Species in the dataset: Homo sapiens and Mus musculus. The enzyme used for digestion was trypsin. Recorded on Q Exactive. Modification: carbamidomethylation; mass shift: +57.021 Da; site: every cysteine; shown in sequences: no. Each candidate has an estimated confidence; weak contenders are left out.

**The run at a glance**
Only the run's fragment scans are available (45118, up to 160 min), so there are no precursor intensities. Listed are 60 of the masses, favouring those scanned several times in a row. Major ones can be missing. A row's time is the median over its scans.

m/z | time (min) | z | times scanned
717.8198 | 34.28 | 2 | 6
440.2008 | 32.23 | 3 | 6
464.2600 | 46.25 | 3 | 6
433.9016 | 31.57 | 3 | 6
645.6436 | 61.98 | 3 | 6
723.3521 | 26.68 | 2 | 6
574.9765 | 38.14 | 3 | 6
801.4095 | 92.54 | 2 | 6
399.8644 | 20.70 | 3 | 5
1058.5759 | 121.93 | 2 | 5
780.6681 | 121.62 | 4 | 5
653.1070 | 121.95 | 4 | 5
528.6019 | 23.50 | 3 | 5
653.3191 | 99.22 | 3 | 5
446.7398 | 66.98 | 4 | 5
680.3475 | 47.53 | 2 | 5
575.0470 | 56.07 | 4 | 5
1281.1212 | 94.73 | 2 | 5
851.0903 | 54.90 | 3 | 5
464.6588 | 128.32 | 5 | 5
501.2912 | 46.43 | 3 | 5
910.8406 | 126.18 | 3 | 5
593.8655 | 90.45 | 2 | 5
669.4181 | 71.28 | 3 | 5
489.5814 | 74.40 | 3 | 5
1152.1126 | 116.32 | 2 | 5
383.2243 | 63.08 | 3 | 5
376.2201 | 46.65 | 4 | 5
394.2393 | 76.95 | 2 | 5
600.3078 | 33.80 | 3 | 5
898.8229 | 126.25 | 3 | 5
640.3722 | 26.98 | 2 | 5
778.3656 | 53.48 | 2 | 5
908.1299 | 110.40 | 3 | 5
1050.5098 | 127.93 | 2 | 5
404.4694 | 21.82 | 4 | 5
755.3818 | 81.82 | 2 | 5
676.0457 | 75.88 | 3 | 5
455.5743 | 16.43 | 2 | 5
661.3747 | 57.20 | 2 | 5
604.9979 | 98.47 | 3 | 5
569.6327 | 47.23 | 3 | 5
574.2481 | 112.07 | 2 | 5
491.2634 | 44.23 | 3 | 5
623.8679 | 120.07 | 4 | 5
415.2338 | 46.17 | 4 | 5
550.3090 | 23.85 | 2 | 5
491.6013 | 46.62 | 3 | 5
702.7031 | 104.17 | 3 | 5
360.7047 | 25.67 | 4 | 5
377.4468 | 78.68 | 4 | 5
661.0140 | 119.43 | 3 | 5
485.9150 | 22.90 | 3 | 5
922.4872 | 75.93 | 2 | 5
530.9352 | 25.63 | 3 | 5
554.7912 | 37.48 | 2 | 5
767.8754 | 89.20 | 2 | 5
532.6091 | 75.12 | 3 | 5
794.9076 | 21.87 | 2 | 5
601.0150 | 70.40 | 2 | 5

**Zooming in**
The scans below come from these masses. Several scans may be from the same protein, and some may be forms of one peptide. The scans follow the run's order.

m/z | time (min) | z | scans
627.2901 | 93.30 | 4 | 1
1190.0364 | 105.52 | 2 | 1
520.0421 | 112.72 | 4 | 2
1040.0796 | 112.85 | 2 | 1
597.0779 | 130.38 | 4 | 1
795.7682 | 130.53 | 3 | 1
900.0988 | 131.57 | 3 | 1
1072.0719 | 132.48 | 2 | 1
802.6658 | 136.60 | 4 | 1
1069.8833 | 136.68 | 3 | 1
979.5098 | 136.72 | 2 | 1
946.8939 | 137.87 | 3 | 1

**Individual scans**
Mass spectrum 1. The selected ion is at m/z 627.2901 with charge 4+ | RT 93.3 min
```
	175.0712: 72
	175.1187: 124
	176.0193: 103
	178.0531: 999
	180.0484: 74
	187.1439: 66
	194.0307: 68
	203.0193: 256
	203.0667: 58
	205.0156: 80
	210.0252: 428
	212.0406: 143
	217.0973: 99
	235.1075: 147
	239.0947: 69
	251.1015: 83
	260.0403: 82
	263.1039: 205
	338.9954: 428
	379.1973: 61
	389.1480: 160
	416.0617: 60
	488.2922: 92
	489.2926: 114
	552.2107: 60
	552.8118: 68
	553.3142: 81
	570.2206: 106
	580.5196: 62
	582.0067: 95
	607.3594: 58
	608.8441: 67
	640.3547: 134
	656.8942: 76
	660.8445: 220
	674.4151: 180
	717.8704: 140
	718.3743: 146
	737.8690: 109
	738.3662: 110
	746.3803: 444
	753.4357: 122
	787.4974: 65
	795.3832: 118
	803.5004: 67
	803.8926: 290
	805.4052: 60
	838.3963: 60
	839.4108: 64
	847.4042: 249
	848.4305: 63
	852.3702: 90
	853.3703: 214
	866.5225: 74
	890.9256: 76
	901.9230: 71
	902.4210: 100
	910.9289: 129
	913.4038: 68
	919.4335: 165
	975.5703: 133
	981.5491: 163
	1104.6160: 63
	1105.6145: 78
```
Top candidate: FDYSGVGSSDGNSEESTLGKWRK, probability 0.99
From: Palmitoyl-protein thioesterase ABHD10, mitochondrial (ABHD10, Q9NUJ1)
Assignments: a2 (235.1075), b2 (263.1039), y8^2 (488.2922), y3 (489.2926), b5-H2O (552.2107), y9^2 (552.8118), y9^2 isotope (553.3142), b5 (570.2206), y11^2 (660.8445), y5 (674.4151), y12^2 (717.8704), y12^2 isotope (718.3743), y13-NH3^2 (737.8690), y13-NH3^2 isotope (738.3662), y13^2 (746.3803), y6 (787.4974), y14-NH3^2 (795.3832), y14^2 (803.8926), y15-H2O^2 (838.3963), y15^2 (847.4042), y16^2 (890.9256), y17-NH3^2 (910.9289), y17^2 (919.4335), y8 (975.5703), y9 (1104.6160), y9 isotope (1105.6145)

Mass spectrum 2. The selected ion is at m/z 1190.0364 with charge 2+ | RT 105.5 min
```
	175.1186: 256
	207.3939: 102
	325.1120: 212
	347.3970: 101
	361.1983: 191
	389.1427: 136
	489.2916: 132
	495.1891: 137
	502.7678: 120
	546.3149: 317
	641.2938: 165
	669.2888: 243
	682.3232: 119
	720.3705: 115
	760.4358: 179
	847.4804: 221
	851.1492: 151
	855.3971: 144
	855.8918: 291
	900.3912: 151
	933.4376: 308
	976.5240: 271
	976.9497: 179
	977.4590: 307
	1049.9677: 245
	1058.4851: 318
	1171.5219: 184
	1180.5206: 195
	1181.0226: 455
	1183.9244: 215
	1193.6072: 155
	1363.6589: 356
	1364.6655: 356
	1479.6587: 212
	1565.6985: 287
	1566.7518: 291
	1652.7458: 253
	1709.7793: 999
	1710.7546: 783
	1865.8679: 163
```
Top candidate: FDYSGVGSSDGNSEESTLGKWR as its M+1 isotope, probability 0.99
From: Palmitoyl-protein thioesterase ABHD10, mitochondrial (ABHD10, Q9NUJ1)
Assignments: y1 (175.1186), y2 (361.1983), y3 (489.2916), b4-H2O (495.1891), y4 (546.3149), a6 (641.2938), b6 (669.2888), y12^2 (682.3232), y6 (760.4358), y7 (847.4804), y16^2 (855.3971), y16^2 isotope (855.8918), y18^2 (933.4376), y8 (976.5240), y19^2 (976.9497), y19^2 isotope (977.4590), y20-NH3^2 (1049.9677), y20^2 (1058.4851), precursor-H2O^2 (1180.5206), precursor-NH3^2 (1181.0226), y12 (1363.6589), y12 isotope (1364.6655), y14 (1565.6985), y15 (1652.7458), y16 (1709.7793), y18 (1865.8679)

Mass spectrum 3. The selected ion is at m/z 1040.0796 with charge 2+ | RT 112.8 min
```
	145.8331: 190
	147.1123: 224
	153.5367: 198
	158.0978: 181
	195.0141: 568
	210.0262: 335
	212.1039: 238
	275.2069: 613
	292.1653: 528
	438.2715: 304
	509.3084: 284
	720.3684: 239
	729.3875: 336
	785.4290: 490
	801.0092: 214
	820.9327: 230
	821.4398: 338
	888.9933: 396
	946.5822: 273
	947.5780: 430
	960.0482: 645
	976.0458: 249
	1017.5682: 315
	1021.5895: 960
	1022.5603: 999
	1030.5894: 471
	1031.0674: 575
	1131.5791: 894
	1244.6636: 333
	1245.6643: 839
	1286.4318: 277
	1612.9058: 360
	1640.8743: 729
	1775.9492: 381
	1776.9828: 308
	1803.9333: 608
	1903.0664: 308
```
Top candidate: TSLSFLNRPDLPNLAYKK as its M+2 isotope, probability 0.50; alternatively TSLSFLNRPDLPN(deam)LAYKK as its M+1 isotope, probability 0.35
A deamidated peptide is hard to tell from a heavier isotope of the unmodified one.
From: Palmitoyl-protein thioesterase ABHD10, mitochondrial (ABHD10, Q9NUJ1)
Assignments (first sequence): y1 (147.1123), y2 (275.2069), y3 (438.2715), y4 (509.3084), y8 (946.5822), y8 isotope (947.5780), b10 (1131.5791), b11 (1244.6636), b11 isotope (1245.6643)

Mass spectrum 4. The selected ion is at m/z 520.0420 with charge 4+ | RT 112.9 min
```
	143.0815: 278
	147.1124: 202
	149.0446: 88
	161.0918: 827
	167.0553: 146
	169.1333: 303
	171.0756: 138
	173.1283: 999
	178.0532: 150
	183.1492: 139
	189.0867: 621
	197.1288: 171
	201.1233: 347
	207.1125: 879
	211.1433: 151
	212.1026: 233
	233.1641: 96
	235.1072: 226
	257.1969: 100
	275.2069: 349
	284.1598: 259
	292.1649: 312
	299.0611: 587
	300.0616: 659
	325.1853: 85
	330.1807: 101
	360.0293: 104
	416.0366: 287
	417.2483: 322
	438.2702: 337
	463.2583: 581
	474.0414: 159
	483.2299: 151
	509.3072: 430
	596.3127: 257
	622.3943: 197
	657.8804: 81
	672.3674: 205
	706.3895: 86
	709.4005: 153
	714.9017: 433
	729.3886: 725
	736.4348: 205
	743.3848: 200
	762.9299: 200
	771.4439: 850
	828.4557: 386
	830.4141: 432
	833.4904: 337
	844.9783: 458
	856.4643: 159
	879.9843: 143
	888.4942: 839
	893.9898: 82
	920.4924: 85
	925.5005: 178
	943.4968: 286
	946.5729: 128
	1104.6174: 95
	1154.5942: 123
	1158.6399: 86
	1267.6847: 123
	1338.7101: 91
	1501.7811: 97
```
Top candidate: TSLSFLNRPDLPNLAYKK, probability 0.99
From: Palmitoyl-protein thioesterase ABHD10, mitochondrial (ABHD10, Q9NUJ1)
Assignments: y1 (147.1124), a2 (161.0918), b2-H2O (171.0756), int SL-CO (173.1283), int LP-CO (183.1492), b2 (189.0867), int SL (201.1233), int SF-CO (207.1125), int LP (211.1433), int PN (212.1026), int SF (235.1072), y2-H2O (257.1969), y2 (275.2069), b3-H2O (284.1598), int YK (292.1649), int LPN (325.1853), y7^2 (417.2483), y3 (438.2702), int NRPD (483.2299), y4 (509.3072), y5 (622.3943), y11^2 (657.8804), y12-NH3^2 (706.3895), y12^2 (714.9017), y6 (736.4348), y13-NH3^2 (762.9299), y13^2 (771.4439), y7 (833.4904), y14^2 (844.9783), y15-NH3^2 (879.9843), y15^2 (888.4942), y8 (946.5729)

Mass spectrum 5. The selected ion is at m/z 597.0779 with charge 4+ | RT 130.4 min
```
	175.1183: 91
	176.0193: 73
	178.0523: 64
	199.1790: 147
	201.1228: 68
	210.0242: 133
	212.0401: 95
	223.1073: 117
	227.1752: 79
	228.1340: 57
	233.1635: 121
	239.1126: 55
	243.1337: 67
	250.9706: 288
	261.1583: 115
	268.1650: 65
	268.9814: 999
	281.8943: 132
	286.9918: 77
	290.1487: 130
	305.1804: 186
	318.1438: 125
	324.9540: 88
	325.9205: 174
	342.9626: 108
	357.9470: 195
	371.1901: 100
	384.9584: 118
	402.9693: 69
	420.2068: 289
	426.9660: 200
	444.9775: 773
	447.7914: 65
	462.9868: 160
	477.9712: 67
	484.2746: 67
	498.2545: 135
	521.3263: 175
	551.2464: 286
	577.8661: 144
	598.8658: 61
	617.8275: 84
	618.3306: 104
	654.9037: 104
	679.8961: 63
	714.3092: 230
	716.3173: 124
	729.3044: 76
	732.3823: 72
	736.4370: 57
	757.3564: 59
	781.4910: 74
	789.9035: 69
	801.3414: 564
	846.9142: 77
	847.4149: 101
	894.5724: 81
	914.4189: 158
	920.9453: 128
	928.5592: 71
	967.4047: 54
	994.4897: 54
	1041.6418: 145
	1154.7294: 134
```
Top candidate: LKGKSPGIIFIPGYLSYMN(deam)GTK, probability 0.99
From: Palmitoyl-protein thioesterase ABHD10, mitochondrial (ABHD10, Q9NUJ1)
Assignments: int PGI (268.1650), y3 (305.1804), int PGY (318.1438), y4 (420.2068), b9^2 (447.7914), b10^2 (521.3263), y5 (551.2464), b11^2 (577.8661), b13^2 (654.9037), y6 (714.3092), b14^2 (736.4370), b8 (781.4910), y7 (801.3414), b9 (894.5724), y8 (914.4189), b10 (1041.6418), b11 (1154.7294)

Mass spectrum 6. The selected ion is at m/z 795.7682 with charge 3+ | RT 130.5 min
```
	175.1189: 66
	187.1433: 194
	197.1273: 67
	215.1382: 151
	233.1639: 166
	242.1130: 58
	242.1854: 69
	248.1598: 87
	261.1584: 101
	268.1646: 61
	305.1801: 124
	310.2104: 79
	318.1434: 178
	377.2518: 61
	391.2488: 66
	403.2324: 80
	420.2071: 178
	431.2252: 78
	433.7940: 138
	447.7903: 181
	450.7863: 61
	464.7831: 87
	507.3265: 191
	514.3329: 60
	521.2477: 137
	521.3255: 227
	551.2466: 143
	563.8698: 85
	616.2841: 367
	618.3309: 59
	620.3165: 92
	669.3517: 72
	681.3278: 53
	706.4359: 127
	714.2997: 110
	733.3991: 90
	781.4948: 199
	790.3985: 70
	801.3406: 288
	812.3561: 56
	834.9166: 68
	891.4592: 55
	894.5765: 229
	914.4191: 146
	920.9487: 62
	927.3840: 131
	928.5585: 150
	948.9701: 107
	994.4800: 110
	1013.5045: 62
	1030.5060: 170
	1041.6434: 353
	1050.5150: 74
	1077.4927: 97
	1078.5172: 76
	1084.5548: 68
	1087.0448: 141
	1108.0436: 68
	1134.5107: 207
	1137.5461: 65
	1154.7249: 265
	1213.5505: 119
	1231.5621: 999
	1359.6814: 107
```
Same neutral mass as scan 5, in a different charge state and at about the same time. The peaks in common include scan 5's b10, b10^2, b11, y3, y4, y5, y7 and y8.
Top candidate: LKGKSPGIIFIPGYLSYMN(deam)GTK, probability 0.99
From: Palmitoyl-protein thioesterase ABHD10, mitochondrial (ABHD10, Q9NUJ1)
Assignments: int IF-CO (233.1639), int SPG (242.1130), b2 (242.1854), y2 (248.1598), int IF (261.1584), int PGI (268.1646), y3 (305.1801), int PGY (318.1434), b8^2 (391.2488), y4 (420.2071), int IPGY (431.2252), b9^2 (447.7903), b5 (514.3329), b10^2 (521.3255), y5 (551.2466), y11^2 (616.2841), b8 (781.4948), y7 (801.3406), b9 (894.5765), y8 (914.4191), b10 (1041.6434), y9 (1077.4927), y10 (1134.5107), b11 (1154.7249), y11-H2O (1213.5505), y11 (1231.5621)

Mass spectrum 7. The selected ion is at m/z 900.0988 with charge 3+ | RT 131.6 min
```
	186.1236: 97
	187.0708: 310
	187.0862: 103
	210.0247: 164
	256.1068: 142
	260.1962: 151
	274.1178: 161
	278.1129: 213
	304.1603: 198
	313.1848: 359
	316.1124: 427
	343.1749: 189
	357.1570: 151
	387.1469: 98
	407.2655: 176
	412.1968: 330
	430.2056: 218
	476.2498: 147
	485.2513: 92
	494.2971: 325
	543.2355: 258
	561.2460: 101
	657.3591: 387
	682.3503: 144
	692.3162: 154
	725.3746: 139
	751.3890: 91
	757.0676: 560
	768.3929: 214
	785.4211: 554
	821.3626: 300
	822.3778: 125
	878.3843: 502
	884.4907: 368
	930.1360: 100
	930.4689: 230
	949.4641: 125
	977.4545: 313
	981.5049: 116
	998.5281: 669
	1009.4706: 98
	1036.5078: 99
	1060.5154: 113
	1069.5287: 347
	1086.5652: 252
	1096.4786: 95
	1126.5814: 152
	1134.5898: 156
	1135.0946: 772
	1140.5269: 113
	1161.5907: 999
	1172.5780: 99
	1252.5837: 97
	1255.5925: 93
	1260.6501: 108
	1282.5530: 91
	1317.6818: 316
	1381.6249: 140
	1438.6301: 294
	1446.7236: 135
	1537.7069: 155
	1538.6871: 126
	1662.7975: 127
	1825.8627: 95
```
Top candidate: GVWSMPSKYSEEGVYNVQYSFIK, probability 0.99
From: Palmitoyl-protein thioesterase ABHD10, mitochondrial (ABHD10, Q9NUJ1)
Assignments: int EG (187.0708), int WS-H2O (256.1068), y2 (260.1962), int WS (274.1178), int YN (278.1129), int PSK (313.1848), int EEG (316.1124), b3 (343.1749), y3 (407.2655), b4-H2O (412.1968), b4 (430.2056), int PSKY (476.2498), y4 (494.2971), b5-H2O (543.2355), b5 (561.2460), y5 (657.3591), y6-NH3 (768.3929), y6 (785.4211), y7 (884.4907), y8-NH3 (981.5049), y8 (998.5281), b9 (1036.5078), y18-H2O^2 (1060.5154), y18^2 (1069.5287), y9 (1161.5907), b11 (1252.5837), y10 (1260.6501), y11 (1317.6818), b12 (1381.6249), b13 (1438.6301), y12 (1446.7236), b14 (1537.7069), y14 (1662.7975), y15 (1825.8627)

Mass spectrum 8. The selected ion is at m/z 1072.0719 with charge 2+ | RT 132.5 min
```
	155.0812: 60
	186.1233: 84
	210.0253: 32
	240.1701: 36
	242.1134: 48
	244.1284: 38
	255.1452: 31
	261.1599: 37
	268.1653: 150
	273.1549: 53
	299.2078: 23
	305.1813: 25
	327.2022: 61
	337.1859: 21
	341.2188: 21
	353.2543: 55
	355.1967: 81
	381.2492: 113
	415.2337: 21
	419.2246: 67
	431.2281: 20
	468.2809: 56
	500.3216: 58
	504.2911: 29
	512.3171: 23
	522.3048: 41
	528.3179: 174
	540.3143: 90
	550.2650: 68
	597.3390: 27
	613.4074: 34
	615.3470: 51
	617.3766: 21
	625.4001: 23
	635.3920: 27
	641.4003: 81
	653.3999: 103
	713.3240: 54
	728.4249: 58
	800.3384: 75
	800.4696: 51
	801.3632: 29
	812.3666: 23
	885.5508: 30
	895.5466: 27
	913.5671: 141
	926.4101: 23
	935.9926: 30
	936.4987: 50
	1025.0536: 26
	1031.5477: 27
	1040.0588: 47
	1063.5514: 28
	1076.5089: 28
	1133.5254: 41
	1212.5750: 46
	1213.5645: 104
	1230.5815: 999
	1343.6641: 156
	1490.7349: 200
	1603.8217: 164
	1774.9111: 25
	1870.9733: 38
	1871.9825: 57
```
Top candidate: GKSPGIIFIPGYLSYMNGTK, probability 0.99
From: Palmitoyl-protein thioesterase ABHD10, mitochondrial (ABHD10, Q9NUJ1)
Assignments: int PG (155.0812), b2 (186.1233), int SPG (242.1134), b3-H2O (255.1452), int IF (261.1599), int PGI (268.1653), b3 (273.1549), y3 (305.1813), int SPGI (355.1967), int PGII (381.2492), int FIPG (415.2337), y4 (419.2246), int IPGY (431.2281), a6 (512.3171), b6-H2O (522.3048), int PGIIF (528.3179), b6 (540.3143), y5 (550.2650), a7 (625.4001), b7-H2O (635.3920), int PGIIFI (641.4003), b7 (653.3999), y6 (713.3240), b8 (800.4696), b9-H2O (895.5466), y17^2 (935.9926), y17^2 isotope (936.4987), precursor-NH3^2 (1063.5514), y9 (1076.5089), y10 (1133.5254), y11-H2O (1212.5750), y11-NH3 (1213.5645), y11 (1230.5815), y12 (1343.6641), y13 (1490.7349), y14 (1603.8217), y17 (1870.9733), y17 isotope (1871.9825)

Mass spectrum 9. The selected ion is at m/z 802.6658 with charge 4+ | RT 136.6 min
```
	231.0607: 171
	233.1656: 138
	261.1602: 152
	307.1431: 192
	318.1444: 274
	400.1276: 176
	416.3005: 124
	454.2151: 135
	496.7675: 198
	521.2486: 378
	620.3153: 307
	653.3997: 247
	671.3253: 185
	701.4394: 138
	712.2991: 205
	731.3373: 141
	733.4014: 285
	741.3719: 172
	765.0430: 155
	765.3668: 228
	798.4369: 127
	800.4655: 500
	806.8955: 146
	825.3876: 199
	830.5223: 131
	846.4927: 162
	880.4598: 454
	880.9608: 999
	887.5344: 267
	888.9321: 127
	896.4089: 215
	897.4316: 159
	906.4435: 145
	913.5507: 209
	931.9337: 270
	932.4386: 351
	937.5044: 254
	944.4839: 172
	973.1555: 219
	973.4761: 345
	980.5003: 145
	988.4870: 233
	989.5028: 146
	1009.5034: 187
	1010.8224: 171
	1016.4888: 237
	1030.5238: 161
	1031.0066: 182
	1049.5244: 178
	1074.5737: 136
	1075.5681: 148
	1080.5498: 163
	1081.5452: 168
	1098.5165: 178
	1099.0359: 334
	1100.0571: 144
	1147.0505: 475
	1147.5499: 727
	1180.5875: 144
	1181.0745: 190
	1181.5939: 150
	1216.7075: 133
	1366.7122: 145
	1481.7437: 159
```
Top candidate: GKSPGIIFIPGYLSYMN(deam)GTKALAIEEFCK as its M+2 isotope, probability 0.90
From: Palmitoyl-protein thioesterase ABHD10, mitochondrial (ABHD10, Q9NUJ1)
Assignments: y2 (307.1431), int PGY (318.1444), y3 (454.2151), b7 (653.3997), y5 (712.2991), y13^2 (741.3719), y20^3 (765.0430), b8 (800.4655), y14^2 (806.8955), y6 (825.3876), y7 (896.4089), b9 (913.5507), y16^2 (931.9337), y16^2 isotope (932.4386), y17^2 (988.4870), y8 (1009.5034), y9 (1080.5498), y9 isotope (1081.5452), y19^2 (1098.5165), y20^2 (1147.0505), y20^2 isotope (1147.5499), y12 (1366.7122), y13 (1481.7437)

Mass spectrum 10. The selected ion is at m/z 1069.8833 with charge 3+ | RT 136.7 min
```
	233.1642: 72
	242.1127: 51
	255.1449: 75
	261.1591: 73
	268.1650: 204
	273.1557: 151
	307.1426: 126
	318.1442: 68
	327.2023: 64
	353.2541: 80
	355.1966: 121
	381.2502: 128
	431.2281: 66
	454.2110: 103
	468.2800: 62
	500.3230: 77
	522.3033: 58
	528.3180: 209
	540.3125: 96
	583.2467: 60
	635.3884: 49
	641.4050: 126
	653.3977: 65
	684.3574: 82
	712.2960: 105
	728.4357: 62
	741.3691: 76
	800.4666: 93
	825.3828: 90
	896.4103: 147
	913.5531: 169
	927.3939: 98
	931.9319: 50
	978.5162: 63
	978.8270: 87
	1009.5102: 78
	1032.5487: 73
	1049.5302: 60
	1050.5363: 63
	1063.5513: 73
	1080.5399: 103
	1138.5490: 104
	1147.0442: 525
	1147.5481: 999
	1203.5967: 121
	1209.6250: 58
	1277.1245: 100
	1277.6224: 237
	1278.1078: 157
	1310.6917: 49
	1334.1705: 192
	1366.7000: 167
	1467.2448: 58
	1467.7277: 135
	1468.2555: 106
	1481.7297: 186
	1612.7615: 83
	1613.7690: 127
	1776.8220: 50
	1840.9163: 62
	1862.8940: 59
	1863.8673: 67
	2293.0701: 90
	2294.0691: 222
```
Top candidate: GKSPGIIFIPGYLSYMN(deam)GTKALAIEEFCK as its M+2 isotope, probability 0.90
From: Palmitoyl-protein thioesterase ABHD10, mitochondrial (ABHD10, Q9NUJ1)
Assignments: int IF-CO (233.1642), int SPG (242.1127), b3-H2O (255.1449), int IF (261.1591), int PGI (268.1650), b3 (273.1557), y2 (307.1426), int PGY (318.1442), b7^2 (327.2023), int SPGI (355.1966), int PGII (381.2502), int IPGY (431.2281), y3 (454.2110), b6-H2O (522.3033), int PGIIF (528.3180), b6 (540.3125), y4 (583.2467), b7-H2O (635.3884), int PGIIFI (641.4050), b7 (653.3977), y5 (712.2960), y13^2 (741.3691), b8 (800.4666), y6 (825.3828), y7 (896.4103), b9 (913.5531), y16^2 (931.9319), y8 (1009.5102), b20^2 (1063.5513), y9 (1080.5399), y20^2 (1147.0442), y20^2 isotope (1147.5481), y21^2 (1203.5967), y22^2 (1277.1245), y22^2 isotope (1277.6224), y12 (1366.7000), y26^2 (1467.2448), y13 (1481.7297), y14 (1612.7615), y14 isotope (1613.7690), y20 (2293.0701), y20 isotope (2294.0691)

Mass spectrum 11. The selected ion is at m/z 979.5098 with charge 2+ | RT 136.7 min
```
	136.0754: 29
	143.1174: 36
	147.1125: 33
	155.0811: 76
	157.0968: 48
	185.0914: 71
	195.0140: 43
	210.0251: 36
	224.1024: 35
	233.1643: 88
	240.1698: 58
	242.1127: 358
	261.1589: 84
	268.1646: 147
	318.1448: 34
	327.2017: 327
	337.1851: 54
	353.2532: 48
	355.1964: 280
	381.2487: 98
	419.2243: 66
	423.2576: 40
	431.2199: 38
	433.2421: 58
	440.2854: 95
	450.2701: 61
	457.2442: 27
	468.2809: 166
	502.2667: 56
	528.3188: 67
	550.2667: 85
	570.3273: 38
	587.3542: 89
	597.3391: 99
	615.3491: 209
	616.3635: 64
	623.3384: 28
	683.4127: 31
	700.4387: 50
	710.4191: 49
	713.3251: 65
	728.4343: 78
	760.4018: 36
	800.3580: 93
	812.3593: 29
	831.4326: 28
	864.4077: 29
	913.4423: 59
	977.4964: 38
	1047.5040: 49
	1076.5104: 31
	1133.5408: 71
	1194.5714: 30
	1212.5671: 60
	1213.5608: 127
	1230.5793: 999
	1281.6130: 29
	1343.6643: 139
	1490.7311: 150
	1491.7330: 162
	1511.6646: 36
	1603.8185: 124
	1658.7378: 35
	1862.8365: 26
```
Compared with scan 8, the neutral mass is about 185.12 Da lighter. The peaks in common include that scan's y4, y5, y6, y9, y11, y12, y13 and y14. Moved by the same mass: that scan's b6 to 355.1964 (b4 here), b7 to 468.2809 (b5 here), b8 to 615.3491 (b6 here).
Top candidate: SPGIIFIPGYLSYMNGTK, probability 0.99
From: Palmitoyl-protein thioesterase ABHD10, mitochondrial (ABHD10, Q9NUJ1)
Assignments: Y immonium (136.0754), y1 (147.1125), int PG (155.0811), a2 (157.0968), b2 (185.0914), b3-H2O (224.1024), int IF-CO (233.1643), b3 (242.1127), int IF (261.1589), int PGI (268.1646), int PGY (318.1448), a4 (327.2017), b4-H2O (337.1851), b4 (355.1964), int PGII (381.2487), y4 (419.2243), a5 (440.2854), b5-H2O (450.2701), b5 (468.2809), int PGIIF (528.3188), y5 (550.2667), a6 (587.3542), b6-H2O (597.3391), b6 (615.3491), a7 (700.4387), b7-H2O (710.4191), y6 (713.3251), b7 (728.4343), y7 (800.3580), y8 (913.4423), y9 (1076.5104), y11-H2O (1212.5671), y11-NH3 (1213.5608), y11 (1230.5793), y12 (1343.6643), y13 (1490.7311), y13 isotope (1491.7330), y14 (1603.8185)

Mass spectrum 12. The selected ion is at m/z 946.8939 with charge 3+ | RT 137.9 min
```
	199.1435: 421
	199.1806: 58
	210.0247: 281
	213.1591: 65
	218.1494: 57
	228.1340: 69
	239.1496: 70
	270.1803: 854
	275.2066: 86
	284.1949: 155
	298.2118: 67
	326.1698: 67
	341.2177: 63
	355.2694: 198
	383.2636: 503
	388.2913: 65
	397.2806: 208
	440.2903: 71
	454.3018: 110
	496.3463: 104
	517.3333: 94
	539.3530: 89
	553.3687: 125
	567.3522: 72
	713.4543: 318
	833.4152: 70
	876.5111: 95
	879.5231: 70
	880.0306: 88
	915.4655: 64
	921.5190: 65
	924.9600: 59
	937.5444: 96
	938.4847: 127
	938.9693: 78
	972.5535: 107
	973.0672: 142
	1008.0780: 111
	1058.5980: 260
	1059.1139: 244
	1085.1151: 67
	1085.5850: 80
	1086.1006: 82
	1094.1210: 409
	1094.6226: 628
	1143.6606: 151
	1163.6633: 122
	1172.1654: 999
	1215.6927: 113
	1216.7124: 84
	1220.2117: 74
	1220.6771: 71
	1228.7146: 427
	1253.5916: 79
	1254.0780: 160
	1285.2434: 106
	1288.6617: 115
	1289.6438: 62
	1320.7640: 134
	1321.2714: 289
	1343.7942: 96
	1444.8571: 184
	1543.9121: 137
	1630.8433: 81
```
Top candidate: VVALIGVATAADTLVTKFNQLPVELKK, probability 0.99
From: Palmitoyl-protein thioesterase ABHD10, mitochondrial (ABHD10, Q9NUJ1)
Assignments: b2 (199.1435), int LV (213.1591), int GVA (228.1340), b3 (270.1803), y2 (275.2066), int VAL (284.1949), int ALI (298.2118), int PVE (326.1698), int IGVA (341.2177), a4 (355.2694), b4 (383.2636), y3 (388.2913), int VALI (397.2806), b5 (496.3463), y4 (517.3333), b6 (553.3687), int PVELK (567.3522), y6 (713.4543), y15^2 (879.5231), y15^2 isotope (880.0306), y17^2 (972.5535), y18^2 (1008.0780), y19^2 (1058.5980), y20-H2O^2 (1085.1151), y20^2 (1094.1210), y20^2 isotope (1094.6226), y21^2 (1143.6606), y22-NH3^2 (1163.6633), y22^2 (1172.1654), y10 (1215.6927), y23^2 (1228.7146), y24^2 (1285.2434), y25^2 (1320.7640), y25^2 isotope (1321.2714), y11 (1343.7942), y12 (1444.8571), y13 (1543.9121)

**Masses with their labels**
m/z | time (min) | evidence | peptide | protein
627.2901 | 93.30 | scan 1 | FDYSGVGSSDGNSEESTLGKWRK | ABHD10
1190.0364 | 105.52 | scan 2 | FDYSGVGSSDGNSEESTLGKWR as its M+1 isotope | ABHD10
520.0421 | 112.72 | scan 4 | TSLSFLNRPDLPNLAYKK | ABHD10
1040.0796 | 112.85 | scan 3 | TSLSFLNRPDLPNLAYKK as its M+2 isotope (uncertain) | ABHD10
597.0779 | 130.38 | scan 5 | LKGKSPGIIFIPGYLSYMN(deam)GTK | ABHD10
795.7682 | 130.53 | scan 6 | LKGKSPGIIFIPGYLSYMN(deam)GTK | ABHD10
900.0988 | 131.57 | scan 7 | GVWSMPSKYSEEGVYNVQYSFIK | ABHD10
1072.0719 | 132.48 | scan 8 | GKSPGIIFIPGYLSYMNGTK | ABHD10
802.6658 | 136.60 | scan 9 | GKSPGIIFIPGYLSYMN(deam)GTKALAIEEFCK as its M+2 isotope | ABHD10
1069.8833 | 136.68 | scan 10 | GKSPGIIFIPGYLSYMN(deam)GTKALAIEEFCK as its M+2 isotope | ABHD10
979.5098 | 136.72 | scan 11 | SPGIIFIPGYLSYMNGTK | ABHD10
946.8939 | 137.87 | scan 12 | VVALIGVATAADTLVTKFNQLPVELKK | ABHD10

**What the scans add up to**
- Scans 1, 2, 3, 4, 5, 6, 7, 8, 9, 10, 11 and 12: 9 peptides of Palmitoyl-protein thioesterase ABHD10, mitochondrial (ABHD10, Q9NUJ1). These scans cover residues 53-101, 110-132, 169-195 and 201-223 of its 306 residues.